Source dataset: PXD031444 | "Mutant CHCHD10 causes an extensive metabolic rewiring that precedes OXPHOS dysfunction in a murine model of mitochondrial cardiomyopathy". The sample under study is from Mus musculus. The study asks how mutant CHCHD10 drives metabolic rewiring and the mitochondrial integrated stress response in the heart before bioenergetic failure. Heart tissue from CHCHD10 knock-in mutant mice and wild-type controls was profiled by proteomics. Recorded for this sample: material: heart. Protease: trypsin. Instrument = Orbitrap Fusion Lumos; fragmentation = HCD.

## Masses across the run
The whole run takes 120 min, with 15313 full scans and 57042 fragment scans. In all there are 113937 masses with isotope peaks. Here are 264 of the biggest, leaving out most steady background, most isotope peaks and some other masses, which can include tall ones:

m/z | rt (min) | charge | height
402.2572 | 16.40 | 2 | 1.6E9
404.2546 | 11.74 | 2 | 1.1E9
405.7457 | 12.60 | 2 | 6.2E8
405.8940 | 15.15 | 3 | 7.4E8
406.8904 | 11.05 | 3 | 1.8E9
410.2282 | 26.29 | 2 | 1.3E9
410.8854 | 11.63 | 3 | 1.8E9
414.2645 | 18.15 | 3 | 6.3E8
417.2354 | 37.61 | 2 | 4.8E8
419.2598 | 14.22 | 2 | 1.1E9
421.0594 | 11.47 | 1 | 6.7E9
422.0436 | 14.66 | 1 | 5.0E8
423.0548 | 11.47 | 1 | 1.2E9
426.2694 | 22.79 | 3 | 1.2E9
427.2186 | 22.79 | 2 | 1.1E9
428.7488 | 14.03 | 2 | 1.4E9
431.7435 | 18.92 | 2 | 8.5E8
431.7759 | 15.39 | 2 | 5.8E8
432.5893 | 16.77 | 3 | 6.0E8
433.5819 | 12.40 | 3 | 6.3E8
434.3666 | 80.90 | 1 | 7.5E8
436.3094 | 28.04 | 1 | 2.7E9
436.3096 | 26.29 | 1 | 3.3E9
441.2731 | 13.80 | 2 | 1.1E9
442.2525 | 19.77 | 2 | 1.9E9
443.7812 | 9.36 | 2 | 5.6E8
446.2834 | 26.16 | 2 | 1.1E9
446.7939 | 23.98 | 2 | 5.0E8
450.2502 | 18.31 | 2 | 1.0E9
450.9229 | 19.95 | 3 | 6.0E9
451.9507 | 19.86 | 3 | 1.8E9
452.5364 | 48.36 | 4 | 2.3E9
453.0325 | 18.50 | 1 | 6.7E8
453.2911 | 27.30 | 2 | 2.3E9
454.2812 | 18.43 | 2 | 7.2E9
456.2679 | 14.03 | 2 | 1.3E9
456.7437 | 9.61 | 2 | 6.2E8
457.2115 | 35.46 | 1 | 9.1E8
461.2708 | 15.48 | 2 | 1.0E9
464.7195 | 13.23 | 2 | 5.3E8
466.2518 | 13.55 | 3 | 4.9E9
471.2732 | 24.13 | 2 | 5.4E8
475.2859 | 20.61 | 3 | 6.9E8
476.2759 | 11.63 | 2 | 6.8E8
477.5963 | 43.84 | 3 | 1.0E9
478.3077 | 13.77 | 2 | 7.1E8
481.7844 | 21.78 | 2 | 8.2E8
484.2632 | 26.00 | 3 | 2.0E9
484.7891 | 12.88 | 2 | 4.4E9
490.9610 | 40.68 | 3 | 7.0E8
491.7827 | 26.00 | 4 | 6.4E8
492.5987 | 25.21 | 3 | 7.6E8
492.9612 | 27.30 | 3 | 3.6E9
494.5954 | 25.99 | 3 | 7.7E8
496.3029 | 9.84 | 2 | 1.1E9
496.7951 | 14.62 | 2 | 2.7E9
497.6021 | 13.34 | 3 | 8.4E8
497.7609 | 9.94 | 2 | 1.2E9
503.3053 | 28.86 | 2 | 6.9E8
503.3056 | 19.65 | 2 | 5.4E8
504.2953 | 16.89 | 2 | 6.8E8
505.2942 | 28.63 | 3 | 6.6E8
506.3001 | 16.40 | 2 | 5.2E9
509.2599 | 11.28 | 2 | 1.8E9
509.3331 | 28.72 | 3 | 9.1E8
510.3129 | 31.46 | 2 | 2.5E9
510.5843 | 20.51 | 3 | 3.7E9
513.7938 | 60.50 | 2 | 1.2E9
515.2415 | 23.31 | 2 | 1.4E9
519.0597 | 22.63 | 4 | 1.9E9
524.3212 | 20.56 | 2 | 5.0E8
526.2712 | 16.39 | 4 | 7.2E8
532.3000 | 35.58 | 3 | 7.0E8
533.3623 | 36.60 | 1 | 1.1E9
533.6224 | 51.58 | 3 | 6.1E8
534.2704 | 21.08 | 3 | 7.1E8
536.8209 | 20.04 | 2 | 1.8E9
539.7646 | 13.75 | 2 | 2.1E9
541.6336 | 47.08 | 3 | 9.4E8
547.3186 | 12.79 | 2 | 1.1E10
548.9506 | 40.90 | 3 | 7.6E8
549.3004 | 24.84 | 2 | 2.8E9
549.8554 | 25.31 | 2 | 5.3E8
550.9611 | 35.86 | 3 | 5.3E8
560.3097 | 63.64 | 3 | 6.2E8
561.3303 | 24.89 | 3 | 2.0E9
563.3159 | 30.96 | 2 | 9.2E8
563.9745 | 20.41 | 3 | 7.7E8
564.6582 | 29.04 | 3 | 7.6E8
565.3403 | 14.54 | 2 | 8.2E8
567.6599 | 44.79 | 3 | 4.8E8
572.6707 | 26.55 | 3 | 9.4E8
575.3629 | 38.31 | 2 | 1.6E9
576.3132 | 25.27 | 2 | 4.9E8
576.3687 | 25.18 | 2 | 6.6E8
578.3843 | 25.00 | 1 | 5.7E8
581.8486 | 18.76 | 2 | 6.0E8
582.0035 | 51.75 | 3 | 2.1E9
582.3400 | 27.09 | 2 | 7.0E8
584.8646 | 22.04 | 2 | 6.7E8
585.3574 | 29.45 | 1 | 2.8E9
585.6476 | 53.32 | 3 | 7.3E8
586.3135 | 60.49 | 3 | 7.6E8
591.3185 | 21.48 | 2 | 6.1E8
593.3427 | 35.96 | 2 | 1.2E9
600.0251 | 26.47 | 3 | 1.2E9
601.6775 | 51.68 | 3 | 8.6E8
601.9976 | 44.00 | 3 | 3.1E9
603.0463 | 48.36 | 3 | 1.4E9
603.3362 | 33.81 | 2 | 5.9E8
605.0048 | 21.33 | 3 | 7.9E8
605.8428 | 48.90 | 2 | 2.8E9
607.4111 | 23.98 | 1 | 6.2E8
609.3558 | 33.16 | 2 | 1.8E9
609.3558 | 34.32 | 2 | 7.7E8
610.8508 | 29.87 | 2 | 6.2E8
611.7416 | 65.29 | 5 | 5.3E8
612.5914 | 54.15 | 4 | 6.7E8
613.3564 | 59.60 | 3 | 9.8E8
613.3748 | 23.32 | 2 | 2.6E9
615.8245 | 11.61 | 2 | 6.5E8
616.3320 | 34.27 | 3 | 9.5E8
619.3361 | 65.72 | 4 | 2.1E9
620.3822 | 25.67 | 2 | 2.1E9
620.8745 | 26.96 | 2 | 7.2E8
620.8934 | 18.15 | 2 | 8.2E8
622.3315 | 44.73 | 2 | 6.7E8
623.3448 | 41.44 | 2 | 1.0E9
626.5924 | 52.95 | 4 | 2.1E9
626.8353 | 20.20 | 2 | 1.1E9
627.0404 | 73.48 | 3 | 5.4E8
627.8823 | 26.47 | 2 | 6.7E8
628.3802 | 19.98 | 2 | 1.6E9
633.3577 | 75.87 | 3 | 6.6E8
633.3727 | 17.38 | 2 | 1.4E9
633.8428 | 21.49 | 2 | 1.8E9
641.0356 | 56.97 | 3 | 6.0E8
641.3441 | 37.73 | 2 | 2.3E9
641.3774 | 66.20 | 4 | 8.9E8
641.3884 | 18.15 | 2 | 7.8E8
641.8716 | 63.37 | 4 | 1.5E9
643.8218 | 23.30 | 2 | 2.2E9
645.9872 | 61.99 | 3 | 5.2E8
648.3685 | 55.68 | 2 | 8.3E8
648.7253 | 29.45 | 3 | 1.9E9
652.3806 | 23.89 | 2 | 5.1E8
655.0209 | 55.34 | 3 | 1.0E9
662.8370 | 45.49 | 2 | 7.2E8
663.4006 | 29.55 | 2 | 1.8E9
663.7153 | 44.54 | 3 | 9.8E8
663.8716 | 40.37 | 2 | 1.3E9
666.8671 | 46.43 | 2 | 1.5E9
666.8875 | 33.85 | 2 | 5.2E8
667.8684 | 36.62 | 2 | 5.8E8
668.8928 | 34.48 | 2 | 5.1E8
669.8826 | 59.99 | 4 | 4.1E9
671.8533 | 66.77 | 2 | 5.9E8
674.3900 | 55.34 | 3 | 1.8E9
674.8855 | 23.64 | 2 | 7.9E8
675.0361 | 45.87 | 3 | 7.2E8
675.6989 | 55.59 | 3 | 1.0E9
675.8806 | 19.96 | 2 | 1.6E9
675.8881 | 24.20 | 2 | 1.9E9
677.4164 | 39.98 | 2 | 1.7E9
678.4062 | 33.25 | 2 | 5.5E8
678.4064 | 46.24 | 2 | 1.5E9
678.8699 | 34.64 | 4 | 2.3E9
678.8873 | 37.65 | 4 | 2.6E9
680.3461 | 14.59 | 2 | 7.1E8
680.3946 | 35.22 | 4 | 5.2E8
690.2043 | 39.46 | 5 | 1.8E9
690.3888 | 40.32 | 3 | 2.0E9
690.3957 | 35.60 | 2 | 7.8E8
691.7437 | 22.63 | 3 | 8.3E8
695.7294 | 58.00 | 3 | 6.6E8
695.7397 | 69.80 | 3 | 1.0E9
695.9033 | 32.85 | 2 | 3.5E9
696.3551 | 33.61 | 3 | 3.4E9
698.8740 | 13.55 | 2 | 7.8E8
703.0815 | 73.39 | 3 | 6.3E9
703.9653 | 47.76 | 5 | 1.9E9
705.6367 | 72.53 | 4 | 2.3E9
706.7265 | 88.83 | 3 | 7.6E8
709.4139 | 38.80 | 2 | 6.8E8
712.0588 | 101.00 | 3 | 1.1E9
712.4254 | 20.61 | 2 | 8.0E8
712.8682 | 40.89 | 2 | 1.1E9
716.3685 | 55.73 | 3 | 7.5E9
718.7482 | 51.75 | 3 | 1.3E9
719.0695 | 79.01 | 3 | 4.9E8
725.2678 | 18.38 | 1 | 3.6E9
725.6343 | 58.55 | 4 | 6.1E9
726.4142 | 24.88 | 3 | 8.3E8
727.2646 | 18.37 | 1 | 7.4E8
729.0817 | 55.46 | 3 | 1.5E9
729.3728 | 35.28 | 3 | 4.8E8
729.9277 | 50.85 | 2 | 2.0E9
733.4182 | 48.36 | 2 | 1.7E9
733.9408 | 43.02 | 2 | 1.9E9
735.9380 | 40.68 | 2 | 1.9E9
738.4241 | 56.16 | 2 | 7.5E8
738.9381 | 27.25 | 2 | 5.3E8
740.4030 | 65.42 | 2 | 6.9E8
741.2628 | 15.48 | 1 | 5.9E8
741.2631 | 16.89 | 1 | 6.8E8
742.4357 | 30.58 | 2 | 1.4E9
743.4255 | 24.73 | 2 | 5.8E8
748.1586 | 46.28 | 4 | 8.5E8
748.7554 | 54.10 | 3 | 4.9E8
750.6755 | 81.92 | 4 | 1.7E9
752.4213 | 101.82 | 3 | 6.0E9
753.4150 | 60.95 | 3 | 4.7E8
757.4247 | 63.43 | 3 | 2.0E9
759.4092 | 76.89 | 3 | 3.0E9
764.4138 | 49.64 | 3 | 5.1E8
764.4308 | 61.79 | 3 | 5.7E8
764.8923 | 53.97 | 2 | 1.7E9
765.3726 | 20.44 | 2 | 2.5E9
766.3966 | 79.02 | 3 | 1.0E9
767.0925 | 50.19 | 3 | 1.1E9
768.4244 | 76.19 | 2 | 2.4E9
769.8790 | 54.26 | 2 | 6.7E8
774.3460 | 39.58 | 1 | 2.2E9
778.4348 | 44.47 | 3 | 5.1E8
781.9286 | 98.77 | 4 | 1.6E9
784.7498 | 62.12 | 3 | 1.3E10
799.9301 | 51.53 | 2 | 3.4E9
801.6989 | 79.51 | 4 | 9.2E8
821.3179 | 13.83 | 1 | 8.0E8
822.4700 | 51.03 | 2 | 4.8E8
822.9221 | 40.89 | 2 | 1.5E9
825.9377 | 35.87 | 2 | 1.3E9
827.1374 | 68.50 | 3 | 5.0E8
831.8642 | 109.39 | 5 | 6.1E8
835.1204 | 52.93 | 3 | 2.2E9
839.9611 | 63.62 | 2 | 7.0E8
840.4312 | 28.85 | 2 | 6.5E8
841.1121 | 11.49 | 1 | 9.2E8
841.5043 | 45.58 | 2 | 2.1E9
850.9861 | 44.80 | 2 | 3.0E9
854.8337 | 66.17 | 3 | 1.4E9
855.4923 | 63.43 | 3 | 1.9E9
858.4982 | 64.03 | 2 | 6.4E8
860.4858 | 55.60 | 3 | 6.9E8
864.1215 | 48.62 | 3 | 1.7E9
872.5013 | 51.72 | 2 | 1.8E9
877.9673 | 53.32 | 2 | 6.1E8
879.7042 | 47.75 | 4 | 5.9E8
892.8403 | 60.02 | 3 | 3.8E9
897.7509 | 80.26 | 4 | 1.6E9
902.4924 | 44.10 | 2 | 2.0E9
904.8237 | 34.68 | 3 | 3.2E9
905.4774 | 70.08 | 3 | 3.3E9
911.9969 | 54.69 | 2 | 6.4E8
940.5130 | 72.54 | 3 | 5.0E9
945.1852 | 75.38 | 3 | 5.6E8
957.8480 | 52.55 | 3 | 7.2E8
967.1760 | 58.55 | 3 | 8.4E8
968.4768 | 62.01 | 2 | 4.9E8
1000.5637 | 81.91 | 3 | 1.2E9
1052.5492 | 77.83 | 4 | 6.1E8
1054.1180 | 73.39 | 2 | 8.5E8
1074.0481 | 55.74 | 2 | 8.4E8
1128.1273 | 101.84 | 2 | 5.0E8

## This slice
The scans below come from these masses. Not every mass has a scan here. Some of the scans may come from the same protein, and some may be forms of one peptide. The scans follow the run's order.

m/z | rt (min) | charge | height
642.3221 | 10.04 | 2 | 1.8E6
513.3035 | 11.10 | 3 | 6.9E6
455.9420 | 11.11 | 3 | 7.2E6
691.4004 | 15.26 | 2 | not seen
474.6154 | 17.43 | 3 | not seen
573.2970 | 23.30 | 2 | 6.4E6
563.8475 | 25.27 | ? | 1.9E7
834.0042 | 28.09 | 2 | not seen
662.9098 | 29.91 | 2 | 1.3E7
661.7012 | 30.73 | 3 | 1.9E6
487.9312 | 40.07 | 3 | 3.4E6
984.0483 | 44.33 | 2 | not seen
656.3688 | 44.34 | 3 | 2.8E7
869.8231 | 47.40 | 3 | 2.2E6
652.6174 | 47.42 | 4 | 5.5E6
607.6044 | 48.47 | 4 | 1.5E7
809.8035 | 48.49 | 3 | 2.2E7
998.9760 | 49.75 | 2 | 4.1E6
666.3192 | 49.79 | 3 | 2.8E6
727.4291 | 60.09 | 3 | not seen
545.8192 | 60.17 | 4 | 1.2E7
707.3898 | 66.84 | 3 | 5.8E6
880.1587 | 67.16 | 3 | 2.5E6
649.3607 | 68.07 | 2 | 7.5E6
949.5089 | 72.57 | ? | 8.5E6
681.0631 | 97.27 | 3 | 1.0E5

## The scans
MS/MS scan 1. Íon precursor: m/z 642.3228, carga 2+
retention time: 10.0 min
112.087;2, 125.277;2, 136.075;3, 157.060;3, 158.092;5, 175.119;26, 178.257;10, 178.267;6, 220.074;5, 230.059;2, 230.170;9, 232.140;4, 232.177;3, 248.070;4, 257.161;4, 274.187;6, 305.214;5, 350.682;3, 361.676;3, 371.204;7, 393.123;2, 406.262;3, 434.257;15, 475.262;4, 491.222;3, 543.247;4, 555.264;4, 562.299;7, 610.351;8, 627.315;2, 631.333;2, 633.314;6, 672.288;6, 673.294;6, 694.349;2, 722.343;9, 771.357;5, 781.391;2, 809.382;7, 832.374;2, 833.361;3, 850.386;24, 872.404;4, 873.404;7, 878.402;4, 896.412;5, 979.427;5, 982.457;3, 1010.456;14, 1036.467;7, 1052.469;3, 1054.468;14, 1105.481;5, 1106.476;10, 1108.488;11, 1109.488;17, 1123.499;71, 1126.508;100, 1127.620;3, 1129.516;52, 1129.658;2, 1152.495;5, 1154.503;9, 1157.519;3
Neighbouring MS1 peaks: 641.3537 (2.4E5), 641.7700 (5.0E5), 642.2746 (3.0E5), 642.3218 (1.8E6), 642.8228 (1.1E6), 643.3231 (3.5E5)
Explained peaks:
112.09 imm(R-NH3)
158.09 y1-NH3
175.12 y1
257.16 y2-NH3
274.19 y2
305.21 intact tag
371.20 y3-NH3
406.26 a1
434.26 b1
475.26 y4
562.30 y5
633.31 p-H2O^2
694.35 a3
722.34 b3
809.38 b4
832.37 y7-H2O
833.36 y7-NH3
850.39 y7
878.40 b5-H2O
896.41 b5
982.46 a6
1010.46 b6
Best hit: [TMTpro]-EQC[Carbamidomethyl]SSNVR (very strong, 99%)

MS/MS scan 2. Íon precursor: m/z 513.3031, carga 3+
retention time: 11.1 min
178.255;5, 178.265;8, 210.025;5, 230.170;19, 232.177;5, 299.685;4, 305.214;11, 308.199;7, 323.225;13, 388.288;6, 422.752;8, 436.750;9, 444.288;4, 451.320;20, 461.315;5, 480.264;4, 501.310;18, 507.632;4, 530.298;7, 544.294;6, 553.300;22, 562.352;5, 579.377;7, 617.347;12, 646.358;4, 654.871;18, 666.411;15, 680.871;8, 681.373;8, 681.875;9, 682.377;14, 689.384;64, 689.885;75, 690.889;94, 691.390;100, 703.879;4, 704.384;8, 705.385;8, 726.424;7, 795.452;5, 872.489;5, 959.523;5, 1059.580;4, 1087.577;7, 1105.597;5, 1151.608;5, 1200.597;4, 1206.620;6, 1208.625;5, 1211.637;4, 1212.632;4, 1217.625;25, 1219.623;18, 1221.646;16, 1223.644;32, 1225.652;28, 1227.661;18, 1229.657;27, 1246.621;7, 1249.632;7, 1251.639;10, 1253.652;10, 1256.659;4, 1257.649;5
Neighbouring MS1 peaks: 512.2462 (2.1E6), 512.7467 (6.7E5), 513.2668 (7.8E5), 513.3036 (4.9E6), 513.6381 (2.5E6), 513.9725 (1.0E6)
Explained peaks:
299.69 b3-NH3^2
305.21 intact tag
308.20 b3^2
436.75 b5^2
451.32 y1
461.32 b1
480.26 b6^2
501.31 b2-NH3
507.63 p-NH3^3
544.29 b7^2
562.35 y2-NH3
579.38 y2
666.41 y3
726.42 b4-NH3
795.45 y4
872.49 b5
959.52 b6
1059.58 y7-H2O
1087.58 b7
Best hit: [TMTpro]-RGPQESQK[TMTpro] (very strong, 99%)

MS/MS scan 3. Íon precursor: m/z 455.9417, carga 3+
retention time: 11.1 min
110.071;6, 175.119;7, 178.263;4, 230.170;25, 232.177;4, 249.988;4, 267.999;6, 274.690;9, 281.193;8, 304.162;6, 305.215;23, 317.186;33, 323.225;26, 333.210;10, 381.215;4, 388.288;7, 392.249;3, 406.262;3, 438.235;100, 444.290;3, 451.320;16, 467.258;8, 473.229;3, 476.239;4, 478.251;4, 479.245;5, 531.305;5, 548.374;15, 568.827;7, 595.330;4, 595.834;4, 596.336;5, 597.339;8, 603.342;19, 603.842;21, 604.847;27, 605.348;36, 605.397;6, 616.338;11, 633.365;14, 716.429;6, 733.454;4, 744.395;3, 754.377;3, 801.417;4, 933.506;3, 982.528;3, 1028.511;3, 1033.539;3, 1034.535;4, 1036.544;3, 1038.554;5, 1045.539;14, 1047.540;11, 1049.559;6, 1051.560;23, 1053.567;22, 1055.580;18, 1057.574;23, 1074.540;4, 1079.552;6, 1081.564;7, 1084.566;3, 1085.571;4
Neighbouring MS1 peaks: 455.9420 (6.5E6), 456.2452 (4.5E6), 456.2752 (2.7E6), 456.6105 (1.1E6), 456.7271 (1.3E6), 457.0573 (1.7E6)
Explained peaks:
274.69 y2^2
305.22 intact tag
317.19 b3^2
381.22 b4^2
451.32 y1
548.37 y2
605.40 y3
616.34 b3-NH3
633.37 b3
716.43 y4-NH3
733.45 y4
744.40 b4-NH3
801.42 b5-NH3
Best hit: [TMTpro]-RGDQGPK[TMTpro] (very strong, 99%)

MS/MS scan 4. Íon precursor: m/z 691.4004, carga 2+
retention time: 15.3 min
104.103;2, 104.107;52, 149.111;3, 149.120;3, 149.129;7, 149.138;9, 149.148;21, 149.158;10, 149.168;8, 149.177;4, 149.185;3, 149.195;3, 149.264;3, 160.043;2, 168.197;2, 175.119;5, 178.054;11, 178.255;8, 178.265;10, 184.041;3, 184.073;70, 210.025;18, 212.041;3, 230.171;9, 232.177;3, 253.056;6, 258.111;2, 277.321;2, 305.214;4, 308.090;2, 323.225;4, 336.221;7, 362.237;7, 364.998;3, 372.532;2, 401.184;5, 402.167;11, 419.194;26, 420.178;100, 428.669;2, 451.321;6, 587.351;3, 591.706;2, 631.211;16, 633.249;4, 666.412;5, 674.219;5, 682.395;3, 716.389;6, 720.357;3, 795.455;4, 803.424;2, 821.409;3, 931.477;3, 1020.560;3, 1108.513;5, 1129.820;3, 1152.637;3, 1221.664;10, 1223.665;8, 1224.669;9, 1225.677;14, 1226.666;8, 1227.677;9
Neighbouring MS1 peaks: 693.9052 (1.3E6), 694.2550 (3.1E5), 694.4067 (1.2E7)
Compared with scan 2, the neutral mass is about 156.10 Da lighter. Recurring here: scan 2's y1, y3 and y4. Moved by the same mass: scan 2's b5 to 716.39 (b4 here), b6 to 803.42 (b5 here), b7 to 931.48 (b6 here).
Explained peaks:
305.21 intact tag
362.24 b1
451.32 y1
587.35 b3
666.41 y3
682.40 p-H2O^2
716.39 b4
795.46 y4
803.42 b5
931.48 b6
1020.56 y6
Best hit: [TMTpro]-GPQESQK[TMTpro] (strong, 90%)

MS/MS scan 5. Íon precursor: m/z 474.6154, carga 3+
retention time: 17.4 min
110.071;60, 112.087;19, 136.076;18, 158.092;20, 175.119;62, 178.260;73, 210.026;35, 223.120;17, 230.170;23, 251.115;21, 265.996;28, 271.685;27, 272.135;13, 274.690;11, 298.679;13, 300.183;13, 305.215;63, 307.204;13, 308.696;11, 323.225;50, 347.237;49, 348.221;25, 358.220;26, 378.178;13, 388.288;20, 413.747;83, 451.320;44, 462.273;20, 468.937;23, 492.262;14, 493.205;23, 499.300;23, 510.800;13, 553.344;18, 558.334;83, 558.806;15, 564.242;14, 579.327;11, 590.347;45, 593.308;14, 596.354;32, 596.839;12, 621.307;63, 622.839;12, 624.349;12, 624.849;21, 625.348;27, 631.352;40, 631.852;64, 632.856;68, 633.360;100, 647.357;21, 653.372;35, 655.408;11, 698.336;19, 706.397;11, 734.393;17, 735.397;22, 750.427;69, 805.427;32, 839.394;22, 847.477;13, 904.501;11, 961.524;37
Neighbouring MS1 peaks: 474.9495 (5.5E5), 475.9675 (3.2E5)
Explained peaks:
112.09 imm(R-NH3)
158.09 y1-NH3
175.12 y1
272.14 y2-NH3
298.68 y5^2
305.22 intact tag
413.75 b6^2
462.27 b7^2
468.94 p-NH3^3
499.30 y4
510.80 b8^2
558.33 b3-NH3
579.33 y5-NH3
596.35 y5
653.37 y6
750.43 y7
847.48 y8
904.50 y9
961.52 y10
Best hit: [TMTpro]-RGGPPGPPINR (very strong, 99%)

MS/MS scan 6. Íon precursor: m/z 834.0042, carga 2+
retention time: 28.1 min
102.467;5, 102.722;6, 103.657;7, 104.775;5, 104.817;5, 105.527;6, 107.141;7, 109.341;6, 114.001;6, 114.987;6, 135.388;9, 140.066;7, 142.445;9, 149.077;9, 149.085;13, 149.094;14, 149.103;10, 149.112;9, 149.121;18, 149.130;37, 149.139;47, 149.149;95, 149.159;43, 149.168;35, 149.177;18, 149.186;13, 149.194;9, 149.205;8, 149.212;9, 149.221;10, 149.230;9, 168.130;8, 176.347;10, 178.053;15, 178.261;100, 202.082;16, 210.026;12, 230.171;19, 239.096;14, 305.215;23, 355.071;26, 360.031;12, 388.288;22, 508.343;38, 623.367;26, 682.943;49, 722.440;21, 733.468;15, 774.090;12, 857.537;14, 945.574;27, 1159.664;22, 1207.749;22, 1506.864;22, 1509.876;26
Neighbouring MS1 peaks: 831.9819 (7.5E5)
Explained peaks:
202.08 b2
305.22 intact tag
508.34 y2
623.37 y3
682.94 y7^2
722.44 y4
733.47 y8^2
857.54 int(PIK[TMTpro]VD)
945.57 b6
1159.66 b8
Best hit: SNTPIK[TMTpro]VDGK[TMTpro] (very strong, 99%)

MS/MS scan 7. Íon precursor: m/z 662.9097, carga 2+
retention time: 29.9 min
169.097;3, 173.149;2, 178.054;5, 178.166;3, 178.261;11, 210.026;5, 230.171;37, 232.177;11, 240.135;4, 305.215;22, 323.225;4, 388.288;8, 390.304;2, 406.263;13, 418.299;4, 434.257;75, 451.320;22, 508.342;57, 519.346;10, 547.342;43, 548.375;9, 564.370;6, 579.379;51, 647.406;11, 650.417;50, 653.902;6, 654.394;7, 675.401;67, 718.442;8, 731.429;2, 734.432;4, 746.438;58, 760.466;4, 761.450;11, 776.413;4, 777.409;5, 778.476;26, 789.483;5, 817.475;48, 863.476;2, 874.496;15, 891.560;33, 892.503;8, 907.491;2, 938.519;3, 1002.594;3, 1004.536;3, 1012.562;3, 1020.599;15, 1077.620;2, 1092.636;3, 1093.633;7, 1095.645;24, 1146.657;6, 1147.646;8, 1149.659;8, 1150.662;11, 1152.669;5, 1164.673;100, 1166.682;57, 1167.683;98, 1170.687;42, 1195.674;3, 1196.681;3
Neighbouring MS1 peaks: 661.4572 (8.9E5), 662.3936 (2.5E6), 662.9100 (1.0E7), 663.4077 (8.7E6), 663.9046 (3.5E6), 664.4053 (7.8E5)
Explained peaks:
305.22 intact tag
406.26 a1
434.26 b1
451.32 y1
508.34 y2
519.35 a2
547.34 b2
579.38 y3
647.41 a3
650.42 y4
653.90 p-H2O^2
654.39 p-NH3^2
675.40 b3
718.44 a4
746.44 b4
761.45 y5-NH3
778.48 y5
789.48 a5
817.48 b5
874.50 b6
891.56 y6
Best hit: [TMTpro]-ELQAAGK[TMTpro] (very strong, 99%)

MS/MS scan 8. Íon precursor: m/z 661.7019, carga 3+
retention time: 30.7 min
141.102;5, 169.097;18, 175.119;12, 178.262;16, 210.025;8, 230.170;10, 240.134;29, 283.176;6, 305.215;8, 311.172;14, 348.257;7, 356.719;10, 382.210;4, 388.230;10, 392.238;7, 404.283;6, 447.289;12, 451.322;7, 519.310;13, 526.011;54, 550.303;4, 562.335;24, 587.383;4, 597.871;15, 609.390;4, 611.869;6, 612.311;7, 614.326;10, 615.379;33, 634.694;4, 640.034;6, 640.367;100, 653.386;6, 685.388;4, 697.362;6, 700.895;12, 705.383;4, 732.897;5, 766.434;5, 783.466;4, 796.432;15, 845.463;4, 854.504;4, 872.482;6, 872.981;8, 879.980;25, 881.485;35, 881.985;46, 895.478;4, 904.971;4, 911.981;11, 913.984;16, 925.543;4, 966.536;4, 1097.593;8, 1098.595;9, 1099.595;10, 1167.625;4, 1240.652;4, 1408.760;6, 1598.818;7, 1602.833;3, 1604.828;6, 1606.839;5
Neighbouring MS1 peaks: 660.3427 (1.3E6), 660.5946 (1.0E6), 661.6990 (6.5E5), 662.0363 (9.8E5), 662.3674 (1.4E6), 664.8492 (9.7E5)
Explained peaks:
175.12 y1
305.22 intact tag
388.23 y3
404.28 b1
519.31 b2
562.34 b5^2
611.87 b6^2
614.33 y5
640.37 p-CH4SO^3
685.39 b7^2
697.36 y6-CH4SO
700.90 y10-CH4SO^2
732.90 y10^2
796.43 y7-CH4SO
Best hit: [TMTpro]-VDGK[TMTpro]DVM[Oxidation]PEVNR (strong, 90%)

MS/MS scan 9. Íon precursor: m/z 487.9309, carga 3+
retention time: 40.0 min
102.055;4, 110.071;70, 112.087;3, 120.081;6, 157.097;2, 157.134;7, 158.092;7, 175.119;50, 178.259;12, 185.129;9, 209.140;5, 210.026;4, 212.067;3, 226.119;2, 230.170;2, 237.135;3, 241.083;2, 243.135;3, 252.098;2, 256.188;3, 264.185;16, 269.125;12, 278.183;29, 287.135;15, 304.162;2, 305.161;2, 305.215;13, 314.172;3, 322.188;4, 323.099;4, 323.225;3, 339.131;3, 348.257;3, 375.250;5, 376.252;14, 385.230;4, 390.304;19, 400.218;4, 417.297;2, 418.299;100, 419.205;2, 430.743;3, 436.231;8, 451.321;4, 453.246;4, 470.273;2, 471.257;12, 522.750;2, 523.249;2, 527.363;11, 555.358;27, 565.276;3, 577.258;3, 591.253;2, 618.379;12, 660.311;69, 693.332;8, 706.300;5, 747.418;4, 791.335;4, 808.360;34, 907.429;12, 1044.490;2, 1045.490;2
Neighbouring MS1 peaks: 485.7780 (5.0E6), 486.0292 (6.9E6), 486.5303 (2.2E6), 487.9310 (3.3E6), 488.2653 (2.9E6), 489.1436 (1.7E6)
Explained peaks:
102.06 imm(E)
110.07 imm(H)
112.09 imm(R-NH3)
120.08 imm(F)
158.09 y1-NH3
175.12 y1
209.14 int(HV-CO)
237.14 int(HV)
278.18 b2^2
305.16 y2-NH3
305.22 intact tag
322.19 y2
385.23 b4^2
390.30 a1
418.30 b1
419.21 y3-NH3
436.23 y3
522.75 y8^2
523.25 y8^2 M+1
527.36 a2
555.36 b2
565.28 y4
693.33 y5
791.34 y6-NH3
808.36 y6
907.43 y7
1044.49 y8
1045.49 y8 M+1
Best hit: [TMTpro]-LHVDQENFR (moderate, 75%)

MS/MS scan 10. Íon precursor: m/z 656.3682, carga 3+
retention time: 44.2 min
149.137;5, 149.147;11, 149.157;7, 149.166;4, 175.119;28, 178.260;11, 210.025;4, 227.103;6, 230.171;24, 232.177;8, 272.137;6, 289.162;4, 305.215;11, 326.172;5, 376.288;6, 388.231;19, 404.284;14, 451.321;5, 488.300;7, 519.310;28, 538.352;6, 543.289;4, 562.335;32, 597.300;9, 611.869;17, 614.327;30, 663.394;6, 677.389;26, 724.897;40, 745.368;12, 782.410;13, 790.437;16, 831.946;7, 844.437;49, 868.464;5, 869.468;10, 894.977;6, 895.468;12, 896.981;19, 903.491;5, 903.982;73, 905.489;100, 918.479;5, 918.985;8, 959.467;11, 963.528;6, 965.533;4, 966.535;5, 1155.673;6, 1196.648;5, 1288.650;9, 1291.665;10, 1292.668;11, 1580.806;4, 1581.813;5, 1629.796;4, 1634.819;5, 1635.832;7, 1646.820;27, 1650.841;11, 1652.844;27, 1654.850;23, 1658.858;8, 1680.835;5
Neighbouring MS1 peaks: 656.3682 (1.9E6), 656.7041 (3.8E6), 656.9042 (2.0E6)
Against scan 8, the neutral mass is about 16.00 Da lighter. Recurring here: scan 8's b1, b2, b5^2, b6^2, y1, y3 and y5. Moved by the same mass, divided by the ion's charge: that scan's b7^2 to 677.39, y10^2 to 724.90.
Explained peaks:
175.12 y1
227.10 int(PE)
272.14 y2-NH3
289.16 y2
305.22 intact tag
326.17 int(PEV)
376.29 a1
388.23 y3
404.28 b1
519.31 b2
562.34 b5^2
597.30 y5-NH3
611.87 b6^2
614.33 y5
677.39 b7^2
724.90 y10^2
745.37 y6
782.41 y11^2
790.44 b9^2
844.44 y7
959.47 y8
Best hit: [TMTpro]-VDGK[TMTpro]DVMPEVNR (very strong, 99%)

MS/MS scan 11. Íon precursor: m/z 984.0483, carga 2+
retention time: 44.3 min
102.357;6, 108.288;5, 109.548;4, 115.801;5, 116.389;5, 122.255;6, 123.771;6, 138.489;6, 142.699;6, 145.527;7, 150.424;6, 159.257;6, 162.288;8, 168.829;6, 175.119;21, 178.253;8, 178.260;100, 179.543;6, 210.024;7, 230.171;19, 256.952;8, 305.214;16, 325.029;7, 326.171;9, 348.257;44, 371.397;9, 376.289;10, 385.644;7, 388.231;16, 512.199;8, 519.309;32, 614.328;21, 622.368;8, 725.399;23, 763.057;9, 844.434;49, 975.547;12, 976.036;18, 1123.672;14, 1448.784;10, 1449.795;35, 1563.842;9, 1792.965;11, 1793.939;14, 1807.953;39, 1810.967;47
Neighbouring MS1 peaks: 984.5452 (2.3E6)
Same neutral mass as scan 10, at another charge and at about the same time. The peaks in common include scan 10's b2, y1, y3, y5 and y7.
Explained peaks:
175.12 y1
305.21 intact tag
326.17 int(PEV)
376.29 a1
388.23 y3
519.31 b2
614.33 y5
844.43 y7
1123.67 b5
1448.78 y10
1792.97 b11
Best hit: [TMTpro]-VDGK[TMTpro]DVMPEVNR (very strong, 99%)

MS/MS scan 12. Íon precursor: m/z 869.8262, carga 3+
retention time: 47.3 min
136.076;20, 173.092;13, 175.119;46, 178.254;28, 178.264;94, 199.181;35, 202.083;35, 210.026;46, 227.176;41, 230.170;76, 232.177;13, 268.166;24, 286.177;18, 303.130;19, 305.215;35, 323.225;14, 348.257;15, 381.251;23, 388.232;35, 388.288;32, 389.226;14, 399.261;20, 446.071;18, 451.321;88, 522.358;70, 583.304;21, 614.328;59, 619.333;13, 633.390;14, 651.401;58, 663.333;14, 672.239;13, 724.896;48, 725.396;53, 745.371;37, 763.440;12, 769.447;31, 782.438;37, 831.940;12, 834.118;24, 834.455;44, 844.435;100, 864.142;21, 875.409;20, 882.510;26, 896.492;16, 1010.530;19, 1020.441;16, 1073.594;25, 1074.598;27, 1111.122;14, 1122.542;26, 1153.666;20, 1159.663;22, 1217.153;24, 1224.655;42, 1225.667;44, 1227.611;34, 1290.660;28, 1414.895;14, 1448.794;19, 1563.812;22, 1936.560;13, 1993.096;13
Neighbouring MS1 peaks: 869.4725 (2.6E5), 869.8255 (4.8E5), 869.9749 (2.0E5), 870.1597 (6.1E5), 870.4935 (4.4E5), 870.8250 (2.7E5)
Against scan 10, this peptide measures about 640.37 Da heavier. Shared peaks include scan 10's y1, y3, y5, y6, y7 and y10^2. Shifted by that mass, divided by the ion's charge: scan 10's b2 to 1159.66 (b8 here), b5^2 to 882.51 (b11^2 here).
Explained peaks:
175.12 y1
202.08 b2
303.13 b3
305.22 intact tag
388.23 y3
614.33 y5
724.90 y10^2
725.40 y10^2 M+1
745.37 y6
831.94 y12^2
844.44 y7
864.14 p-NH3^3
882.51 b11^2
1159.66 b8
1448.79 y10
1563.81 y11
Best hit: SNTPIK[TMTpro]VDGK[TMTpro]DVMPEVNR (strong, 90%)

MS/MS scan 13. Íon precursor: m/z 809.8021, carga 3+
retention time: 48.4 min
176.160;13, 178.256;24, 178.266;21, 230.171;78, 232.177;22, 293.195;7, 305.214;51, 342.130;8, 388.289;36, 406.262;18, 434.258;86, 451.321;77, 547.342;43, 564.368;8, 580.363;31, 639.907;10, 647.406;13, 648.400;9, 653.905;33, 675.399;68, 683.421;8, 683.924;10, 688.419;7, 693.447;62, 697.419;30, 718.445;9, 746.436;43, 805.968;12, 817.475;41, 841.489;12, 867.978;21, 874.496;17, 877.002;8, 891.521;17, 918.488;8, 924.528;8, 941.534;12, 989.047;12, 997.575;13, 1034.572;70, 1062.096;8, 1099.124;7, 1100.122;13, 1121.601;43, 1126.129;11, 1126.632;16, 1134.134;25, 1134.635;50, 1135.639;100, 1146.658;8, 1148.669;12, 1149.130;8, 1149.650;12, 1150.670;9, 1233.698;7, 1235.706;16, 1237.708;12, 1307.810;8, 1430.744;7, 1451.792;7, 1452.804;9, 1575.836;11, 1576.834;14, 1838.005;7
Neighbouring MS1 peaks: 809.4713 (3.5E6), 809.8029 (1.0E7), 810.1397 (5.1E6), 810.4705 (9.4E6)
Against scan 7, this peptide measures about 1102.58 Da heavier. Recurring here: scan 7's b1, b2, b3, b4, b5, b6 and y1.
Explained peaks:
305.21 intact tag
342.13 int(PED)
406.26 a1
434.26 b1
451.32 y1
547.34 b2
580.36 y2
647.41 a3
648.40 int(AGK[TMTpro]S)
653.91 b7^2
675.40 b3
688.42 b8-H2O^2
693.45 y3
697.42 b8^2
718.45 a4
746.44 b4
805.97 y9^2
817.48 b5
841.49 y10^2
867.98 b11^2
874.50 b6
877.00 y11^2
924.53 b12^2
989.05 b13^2
997.58 y13^2
1034.57 y6
1121.60 y7
Best hit: [TMTpro]-ELQAAGK[TMTpro]SPEDLEK[TMTpro] (very strong, 99%)

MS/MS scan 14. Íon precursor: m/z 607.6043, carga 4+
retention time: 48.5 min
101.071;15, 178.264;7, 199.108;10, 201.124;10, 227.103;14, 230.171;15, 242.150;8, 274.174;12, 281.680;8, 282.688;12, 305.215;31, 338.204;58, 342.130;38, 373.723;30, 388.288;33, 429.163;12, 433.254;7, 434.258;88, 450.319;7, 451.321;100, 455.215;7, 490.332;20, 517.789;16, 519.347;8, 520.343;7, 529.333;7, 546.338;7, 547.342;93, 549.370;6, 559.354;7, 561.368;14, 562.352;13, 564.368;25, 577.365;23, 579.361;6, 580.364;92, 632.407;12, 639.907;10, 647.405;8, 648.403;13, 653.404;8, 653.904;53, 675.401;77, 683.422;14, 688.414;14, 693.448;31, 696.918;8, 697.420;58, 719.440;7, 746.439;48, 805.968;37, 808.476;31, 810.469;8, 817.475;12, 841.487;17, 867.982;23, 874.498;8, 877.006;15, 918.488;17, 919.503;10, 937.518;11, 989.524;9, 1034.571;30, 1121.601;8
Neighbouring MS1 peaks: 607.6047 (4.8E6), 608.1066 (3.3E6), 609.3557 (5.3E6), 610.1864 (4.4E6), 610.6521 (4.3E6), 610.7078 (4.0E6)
The same neutral mass as scan 13, in a different charge state and at about the same time. Shared peaks include that scan's y1, y2, y3, y6, y7, y9^2, y10^2 and y11^2.
Explained peaks:
101.07 imm(Q)
199.11 int(PE-CO)
227.10 int(PE)
242.15 int(LQ)
281.68 y2-H2O^2
305.22 intact tag
342.13 int(PED)
429.16 int(SPED)
434.26 b1
451.32 y1
455.22 int(PEDL)
490.33 int(GK[TMTpro])
517.79 y6^2
519.35 a2
520.34 int(K[TMTpro]S)
529.33 b2-H2O
547.34 b2
559.35 int(GK[TMTpro]S-H2O)
561.37 int(AGK[TMTpro])
562.35 y2-H2O
577.37 int(GK[TMTpro]S)
580.36 y2
632.41 int(AAGK[TMTpro])
647.41 a3
648.40 int(AGK[TMTpro]S)
653.90 b7^2
675.40 b3
688.41 b8-H2O^2
693.45 y3
697.42 b8^2
746.44 b4
805.97 y9^2
808.48 y4
810.47 b10^2
817.48 b5
841.49 y10^2
867.98 b11^2
874.50 b6
877.01 y11^2
919.50 y5-H2O
937.52 y5
1034.57 y6
1121.60 y7
Best hit: [TMTpro]-ELQAAGK[TMTpro]SPEDLEK[TMTpro] (very strong, 99%)

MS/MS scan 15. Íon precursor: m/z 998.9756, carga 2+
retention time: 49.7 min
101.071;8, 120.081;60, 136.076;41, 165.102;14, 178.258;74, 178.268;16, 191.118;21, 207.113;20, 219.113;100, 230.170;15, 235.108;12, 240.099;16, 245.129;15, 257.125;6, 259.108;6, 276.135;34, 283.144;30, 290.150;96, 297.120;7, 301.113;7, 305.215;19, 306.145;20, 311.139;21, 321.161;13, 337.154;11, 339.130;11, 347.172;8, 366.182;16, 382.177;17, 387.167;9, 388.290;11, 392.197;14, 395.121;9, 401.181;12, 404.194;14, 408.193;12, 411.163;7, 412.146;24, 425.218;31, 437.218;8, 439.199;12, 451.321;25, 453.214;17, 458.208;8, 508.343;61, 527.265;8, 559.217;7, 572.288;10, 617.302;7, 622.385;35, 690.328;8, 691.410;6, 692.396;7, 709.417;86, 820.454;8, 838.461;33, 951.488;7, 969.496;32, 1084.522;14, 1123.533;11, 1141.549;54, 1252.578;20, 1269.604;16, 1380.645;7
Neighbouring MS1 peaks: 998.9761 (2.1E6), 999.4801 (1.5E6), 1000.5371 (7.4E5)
Explained peaks:
101.07 imm(Q)
120.08 imm(F)
136.08 imm(Y)
191.12 a2
207.11 int(AY-CO)
219.11 b2
235.11 int(AY)
257.13 int(QQ)
276.14 int(FQ)
283.14 int(YF-CO)
290.15 b3
301.11 int(QGD)
305.22 intact tag
306.15 int(AAY)
311.14 int(YF)
382.18 int(AYF)
404.19 int(FQQ)
425.22 a4
439.20 int(YFQ)
451.32 y1
453.21 b4
508.34 y2
622.39 y3
690.33 y10-H2O^2
691.41 y4-H2O
692.40 y4-NH3
709.42 y4
820.45 y5-H2O
838.46 y5
951.49 y6-H2O
969.50 y6
1084.52 y7
1123.53 y8-H2O
1141.55 y8
1252.58 y9-NH3
1269.60 y9
1380.65 y10-NH3
Best hit: FAAYFQQGDMESNGK[TMTpro] (very strong, 99%)

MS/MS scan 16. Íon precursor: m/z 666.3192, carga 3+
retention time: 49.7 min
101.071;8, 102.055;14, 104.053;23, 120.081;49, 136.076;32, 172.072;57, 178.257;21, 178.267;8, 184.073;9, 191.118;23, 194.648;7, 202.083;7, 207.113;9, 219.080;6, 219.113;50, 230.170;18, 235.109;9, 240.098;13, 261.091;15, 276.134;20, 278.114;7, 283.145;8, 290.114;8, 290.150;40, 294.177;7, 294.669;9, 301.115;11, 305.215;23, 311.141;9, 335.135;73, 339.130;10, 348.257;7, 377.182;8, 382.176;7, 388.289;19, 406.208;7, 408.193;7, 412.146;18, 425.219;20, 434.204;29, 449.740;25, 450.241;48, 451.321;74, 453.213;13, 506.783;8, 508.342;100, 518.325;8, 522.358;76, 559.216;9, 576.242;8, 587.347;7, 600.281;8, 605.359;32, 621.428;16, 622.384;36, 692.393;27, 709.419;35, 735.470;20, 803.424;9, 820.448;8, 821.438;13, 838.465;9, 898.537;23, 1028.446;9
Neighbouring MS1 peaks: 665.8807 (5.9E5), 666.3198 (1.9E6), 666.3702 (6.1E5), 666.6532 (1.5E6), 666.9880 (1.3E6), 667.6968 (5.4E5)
The same neutral mass as scan 15, at another charge and at about the same time. Recurring here: scan 15's b2, b3, b4, y1, y2, y3, y4 and y5.
Explained peaks:
101.07 imm(Q)
102.06 imm(E)
104.05 imm(M)
120.08 imm(F)
136.08 imm(Y)
172.07 int(NG)
184.07 int(SN-H2O)
191.12 a2
202.08 int(SN)
207.11 int(AY-CO)
219.11 b2
235.11 int(AY)
261.09 int(ME)
276.13 int(FQ)
283.15 int(YF-CO)
290.15 b3
301.12 int(QGD)
305.22 intact tag
311.14 int(YF)
382.18 int(AYF)
425.22 a4
451.32 y1
453.21 b4
508.34 y2
600.28 b5
605.36 y3-NH3
622.38 y3
692.39 y4-NH3
709.42 y4
820.45 y5-H2O
821.44 y5-NH3
838.47 y5
1028.45 b9
Best hit: FAAYFQQGDMESNGK[TMTpro] (very strong, 99%)

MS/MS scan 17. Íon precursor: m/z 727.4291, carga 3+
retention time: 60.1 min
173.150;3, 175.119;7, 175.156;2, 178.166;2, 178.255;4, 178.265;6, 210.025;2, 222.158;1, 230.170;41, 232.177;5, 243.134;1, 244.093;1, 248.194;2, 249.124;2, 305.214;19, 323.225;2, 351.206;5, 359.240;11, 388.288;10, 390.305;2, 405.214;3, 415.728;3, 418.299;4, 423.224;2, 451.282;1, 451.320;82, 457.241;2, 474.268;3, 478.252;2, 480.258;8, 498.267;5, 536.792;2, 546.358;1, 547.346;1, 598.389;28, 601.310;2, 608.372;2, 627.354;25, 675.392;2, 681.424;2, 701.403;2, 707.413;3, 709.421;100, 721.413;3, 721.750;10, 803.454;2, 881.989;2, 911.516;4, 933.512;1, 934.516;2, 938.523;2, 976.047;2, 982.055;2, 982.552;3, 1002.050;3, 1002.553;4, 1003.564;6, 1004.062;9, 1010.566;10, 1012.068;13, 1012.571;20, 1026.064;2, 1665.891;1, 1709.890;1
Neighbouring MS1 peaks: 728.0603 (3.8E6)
Explained peaks:
175.12 y1
305.21 intact tag
351.21 y6^2
359.24 y3
390.31 a1
415.73 y7^2
418.30 b1
457.24 y4-NH3
474.27 y4
536.79 y9^2
601.31 y10^2
701.40 y6
721.41 p-H2O^3
721.75 p-NH3^3
881.99 y12^2
911.52 b10^2
Best hit: [TMTpro]-LK[TMTpro]EELEEARDIAR (strong, 90%)

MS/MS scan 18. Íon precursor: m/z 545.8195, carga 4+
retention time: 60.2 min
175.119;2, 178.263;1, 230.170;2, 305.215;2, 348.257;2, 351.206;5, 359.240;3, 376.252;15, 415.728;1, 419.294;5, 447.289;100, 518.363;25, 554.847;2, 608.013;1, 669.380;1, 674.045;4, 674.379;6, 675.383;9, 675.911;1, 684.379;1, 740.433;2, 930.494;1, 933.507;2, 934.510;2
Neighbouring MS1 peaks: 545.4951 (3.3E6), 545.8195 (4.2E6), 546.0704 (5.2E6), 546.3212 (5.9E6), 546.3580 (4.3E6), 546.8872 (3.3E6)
Same neutral mass as scan 17, in a different charge state and at about the same time. Shared peaks include that scan's y1, y3, y6^2 and y7^2.
Explained peaks:
175.12 y1
305.22 intact tag
351.21 y6^2
359.24 y3
415.73 y7^2
554.85 b4^2
608.01 b10^3
669.38 b12^3
675.91 b6^2
684.38 y6-NH3
740.43 b7^2
Best hit: [TMTpro]-LK[TMTpro]EELEEARDIAR (strong, 90%)

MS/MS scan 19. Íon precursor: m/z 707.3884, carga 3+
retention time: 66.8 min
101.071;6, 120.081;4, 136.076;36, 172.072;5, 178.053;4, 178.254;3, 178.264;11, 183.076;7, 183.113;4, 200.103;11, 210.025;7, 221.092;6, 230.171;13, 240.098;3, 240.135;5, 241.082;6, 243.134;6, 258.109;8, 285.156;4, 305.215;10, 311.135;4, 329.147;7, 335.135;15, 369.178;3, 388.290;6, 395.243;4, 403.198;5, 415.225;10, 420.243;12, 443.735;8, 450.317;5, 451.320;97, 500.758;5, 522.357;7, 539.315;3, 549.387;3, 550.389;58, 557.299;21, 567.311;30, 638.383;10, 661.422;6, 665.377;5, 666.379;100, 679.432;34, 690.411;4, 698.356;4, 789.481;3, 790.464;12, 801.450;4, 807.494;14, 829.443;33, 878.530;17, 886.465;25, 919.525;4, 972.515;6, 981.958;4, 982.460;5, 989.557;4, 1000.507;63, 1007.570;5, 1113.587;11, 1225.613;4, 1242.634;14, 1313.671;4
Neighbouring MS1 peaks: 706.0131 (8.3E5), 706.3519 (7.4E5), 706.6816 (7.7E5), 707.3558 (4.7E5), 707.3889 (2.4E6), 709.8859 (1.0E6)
Explained peaks:
101.07 imm(Q)
120.08 imm(F)
136.08 imm(Y)
172.07 int(GN)
200.10 int(AQ)
221.09 int(YG)
240.10 int(QE-H2O)
243.13 int(LE)
258.11 int(QE)
285.16 int(GNL)
305.22 intact tag
311.14 int(EAQ-H2O)
329.15 int(EAQ)
335.14 int(YGN)
395.24 y4-H2O^2
420.24 b1
451.32 y1
539.32 a2
550.39 y2
567.31 b2
638.38 a3
661.42 y3-H2O
666.38 b3
679.43 y3
789.48 y4-H2O
790.46 y4-NH3
801.45 a4
807.49 y4
829.44 b4
878.53 y5
886.47 b5
972.52 a6
989.56 y6-H2O
1000.51 b6
1007.57 y6
1113.59 b7
1225.61 b8-NH3
1242.63 b8
1313.67 b9
Best hit: [TMTpro]-DFVYGNLEAQEVK[TMTpro] (very strong, 99%)

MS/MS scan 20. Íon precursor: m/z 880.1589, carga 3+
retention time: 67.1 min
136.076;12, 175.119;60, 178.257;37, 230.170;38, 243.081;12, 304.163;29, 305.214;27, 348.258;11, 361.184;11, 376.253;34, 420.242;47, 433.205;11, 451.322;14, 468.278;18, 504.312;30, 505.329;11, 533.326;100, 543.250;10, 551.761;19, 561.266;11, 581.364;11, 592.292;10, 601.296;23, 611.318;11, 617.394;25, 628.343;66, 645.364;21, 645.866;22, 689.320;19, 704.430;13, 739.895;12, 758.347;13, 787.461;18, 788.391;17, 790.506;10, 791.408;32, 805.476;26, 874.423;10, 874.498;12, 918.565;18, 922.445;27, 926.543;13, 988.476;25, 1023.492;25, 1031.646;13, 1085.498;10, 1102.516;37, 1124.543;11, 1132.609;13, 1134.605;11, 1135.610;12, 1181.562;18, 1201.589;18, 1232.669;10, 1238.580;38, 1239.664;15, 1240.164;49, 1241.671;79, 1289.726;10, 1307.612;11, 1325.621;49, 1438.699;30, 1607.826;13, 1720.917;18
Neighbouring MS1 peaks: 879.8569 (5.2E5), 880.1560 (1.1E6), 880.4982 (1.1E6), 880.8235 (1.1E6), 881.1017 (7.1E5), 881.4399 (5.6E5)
Explained peaks:
175.12 y1
304.16 y2
305.21 intact tag
348.26 a1
376.25 b1
433.21 y3
504.31 b2
543.25 y4-H2O
561.27 y4
617.39 b3
689.32 y5
704.43 b4
739.90 y9^2
787.46 b5-H2O
788.39 y6
805.48 b5
918.57 b6
1031.65 b7
1232.67 b16^2
1289.73 b9
1607.83 y10
1720.92 y11
Best hit: [TMTpro]-AQLSTILEEEK[TMTpro]VQQEER (very strong, 99%)

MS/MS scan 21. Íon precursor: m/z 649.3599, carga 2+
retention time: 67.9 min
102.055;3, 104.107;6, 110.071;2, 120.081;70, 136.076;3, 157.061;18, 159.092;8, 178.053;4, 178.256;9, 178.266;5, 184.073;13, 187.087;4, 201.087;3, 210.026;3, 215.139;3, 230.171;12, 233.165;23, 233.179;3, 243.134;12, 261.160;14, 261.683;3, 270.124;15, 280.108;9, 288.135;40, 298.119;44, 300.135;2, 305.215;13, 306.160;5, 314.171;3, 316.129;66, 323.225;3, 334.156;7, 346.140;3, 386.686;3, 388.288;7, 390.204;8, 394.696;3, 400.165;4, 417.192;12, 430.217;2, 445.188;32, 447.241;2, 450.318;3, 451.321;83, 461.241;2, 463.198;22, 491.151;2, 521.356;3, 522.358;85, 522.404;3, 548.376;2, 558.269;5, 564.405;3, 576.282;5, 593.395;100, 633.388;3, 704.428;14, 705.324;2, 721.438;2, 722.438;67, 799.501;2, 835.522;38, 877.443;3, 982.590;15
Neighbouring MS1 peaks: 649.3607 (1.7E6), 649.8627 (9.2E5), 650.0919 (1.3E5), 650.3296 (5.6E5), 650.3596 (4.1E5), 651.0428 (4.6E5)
Explained peaks:
102.06 a1
120.08 imm(F)
159.09 imm(W)
201.09 int(EA)
215.14 int(LE-CO)
233.17 int(FL-CO)
243.13 int(LE)
261.16 int(FL)
288.14 a2
298.12 b2-H2O
305.22 intact tag
306.16 int(WF-CO)
314.17 int(LEA)
316.13 b2
334.16 int(WF)
390.20 int(FLE)
445.19 b3-H2O
447.24 int(WFL)
451.32 y1
461.24 int(FLEA)
463.20 b3
522.36 y2
558.27 b4-H2O
576.28 b4
593.40 y3
704.43 y4-H2O
705.32 b5
722.44 y4
835.52 y5
982.59 y6
Best hit: EWFLEAAK[TMTpro] (very strong, 99%)

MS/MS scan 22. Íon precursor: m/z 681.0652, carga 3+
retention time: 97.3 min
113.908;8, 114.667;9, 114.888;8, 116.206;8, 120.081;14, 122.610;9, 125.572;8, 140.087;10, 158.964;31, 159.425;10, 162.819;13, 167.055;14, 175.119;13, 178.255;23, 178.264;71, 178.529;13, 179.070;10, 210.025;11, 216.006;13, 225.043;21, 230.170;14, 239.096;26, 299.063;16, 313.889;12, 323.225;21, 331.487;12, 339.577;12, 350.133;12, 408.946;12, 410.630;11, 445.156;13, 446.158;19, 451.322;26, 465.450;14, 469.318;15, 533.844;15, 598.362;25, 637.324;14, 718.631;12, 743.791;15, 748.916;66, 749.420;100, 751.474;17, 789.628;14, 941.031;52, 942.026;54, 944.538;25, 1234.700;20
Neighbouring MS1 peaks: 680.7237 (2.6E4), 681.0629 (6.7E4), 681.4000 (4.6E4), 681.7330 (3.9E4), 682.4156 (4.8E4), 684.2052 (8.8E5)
Explained peaks: no assignments
Best hit: unknown

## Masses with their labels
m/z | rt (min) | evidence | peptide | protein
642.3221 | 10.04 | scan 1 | [TMTpro]-EQC[Carbamidomethyl]SSNVR | Fbxo40
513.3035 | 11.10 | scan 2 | [TMTpro]-RGPQESQK[TMTpro] | Fbxo40
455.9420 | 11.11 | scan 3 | [TMTpro]-RGDQGPK[TMTpro] | Eif4g1
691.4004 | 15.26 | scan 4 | [TMTpro]-GPQESQK[TMTpro] | Fbxo40
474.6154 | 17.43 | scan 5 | [TMTpro]-RGGPPGPPINR | Eif4g1
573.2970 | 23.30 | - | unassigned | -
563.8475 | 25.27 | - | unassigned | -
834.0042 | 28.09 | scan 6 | SNTPIK[TMTpro]VDGK[TMTpro] | Gpi
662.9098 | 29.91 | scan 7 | [TMTpro]-ELQAAGK[TMTpro] | Gpi
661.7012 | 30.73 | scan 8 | [TMTpro]-VDGK[TMTpro]DVM[Oxidation]PEVNR | Gpi
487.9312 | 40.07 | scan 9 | [TMTpro]-LHVDQENFR (uncertain) | -
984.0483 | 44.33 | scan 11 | [TMTpro]-VDGK[TMTpro]DVMPEVNR | Gpi
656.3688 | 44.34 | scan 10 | [TMTpro]-VDGK[TMTpro]DVMPEVNR | Gpi
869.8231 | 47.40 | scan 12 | SNTPIK[TMTpro]VDGK[TMTpro]DVMPEVNR | Gpi
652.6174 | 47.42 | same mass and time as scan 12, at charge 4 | SNTPIK[TMTpro]VDGK[TMTpro]DVMPEVNR | Gpi
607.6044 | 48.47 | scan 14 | [TMTpro]-ELQAAGK[TMTpro]SPEDLEK[TMTpro] | Gpi
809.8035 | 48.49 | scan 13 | [TMTpro]-ELQAAGK[TMTpro]SPEDLEK[TMTpro] | Gpi
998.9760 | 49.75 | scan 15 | FAAYFQQGDMESNGK[TMTpro] | Gpi
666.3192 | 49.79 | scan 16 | FAAYFQQGDMESNGK[TMTpro] | Gpi
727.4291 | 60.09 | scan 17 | [TMTpro]-LK[TMTpro]EELEEARDIAR | Eif4g1
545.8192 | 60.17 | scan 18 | [TMTpro]-LK[TMTpro]EELEEARDIAR | Eif4g1
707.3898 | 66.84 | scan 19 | [TMTpro]-DFVYGNLEAQEVK[TMTpro] | Fbxo40
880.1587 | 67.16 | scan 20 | [TMTpro]-AQLSTILEEEK[TMTpro]VQQEER | Ptk2
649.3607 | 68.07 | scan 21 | EWFLEAAK[TMTpro] | Gpi
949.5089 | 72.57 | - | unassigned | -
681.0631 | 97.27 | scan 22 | unassigned | -

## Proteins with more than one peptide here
- Scans 1, 2, 4 and 19: 4 peptides of F-box only protein 40 (Fbxo40, P62932). These scans cover residues 250-257, 268-275 and 334-346 of its 710 residues.
- Scans 3, 5, 17 and 18: 3 peptides of Eukaryotic translation initiation factor 4 gamma 1 (Eif4g1, Q6NZJ6). These scans cover residues 884-896, 998-1004 and 1036-1046 of its 1600 residues.
- Scans 6, 7, 8, 10, 11, 12, 13, 14, 15, 16 and 21: 7 peptides of Glucose-6-phosphate isomerase (Gpi, P06745). These scans cover residues 107-124, 227-234, 348-362 and 448-461 of its 558 residues.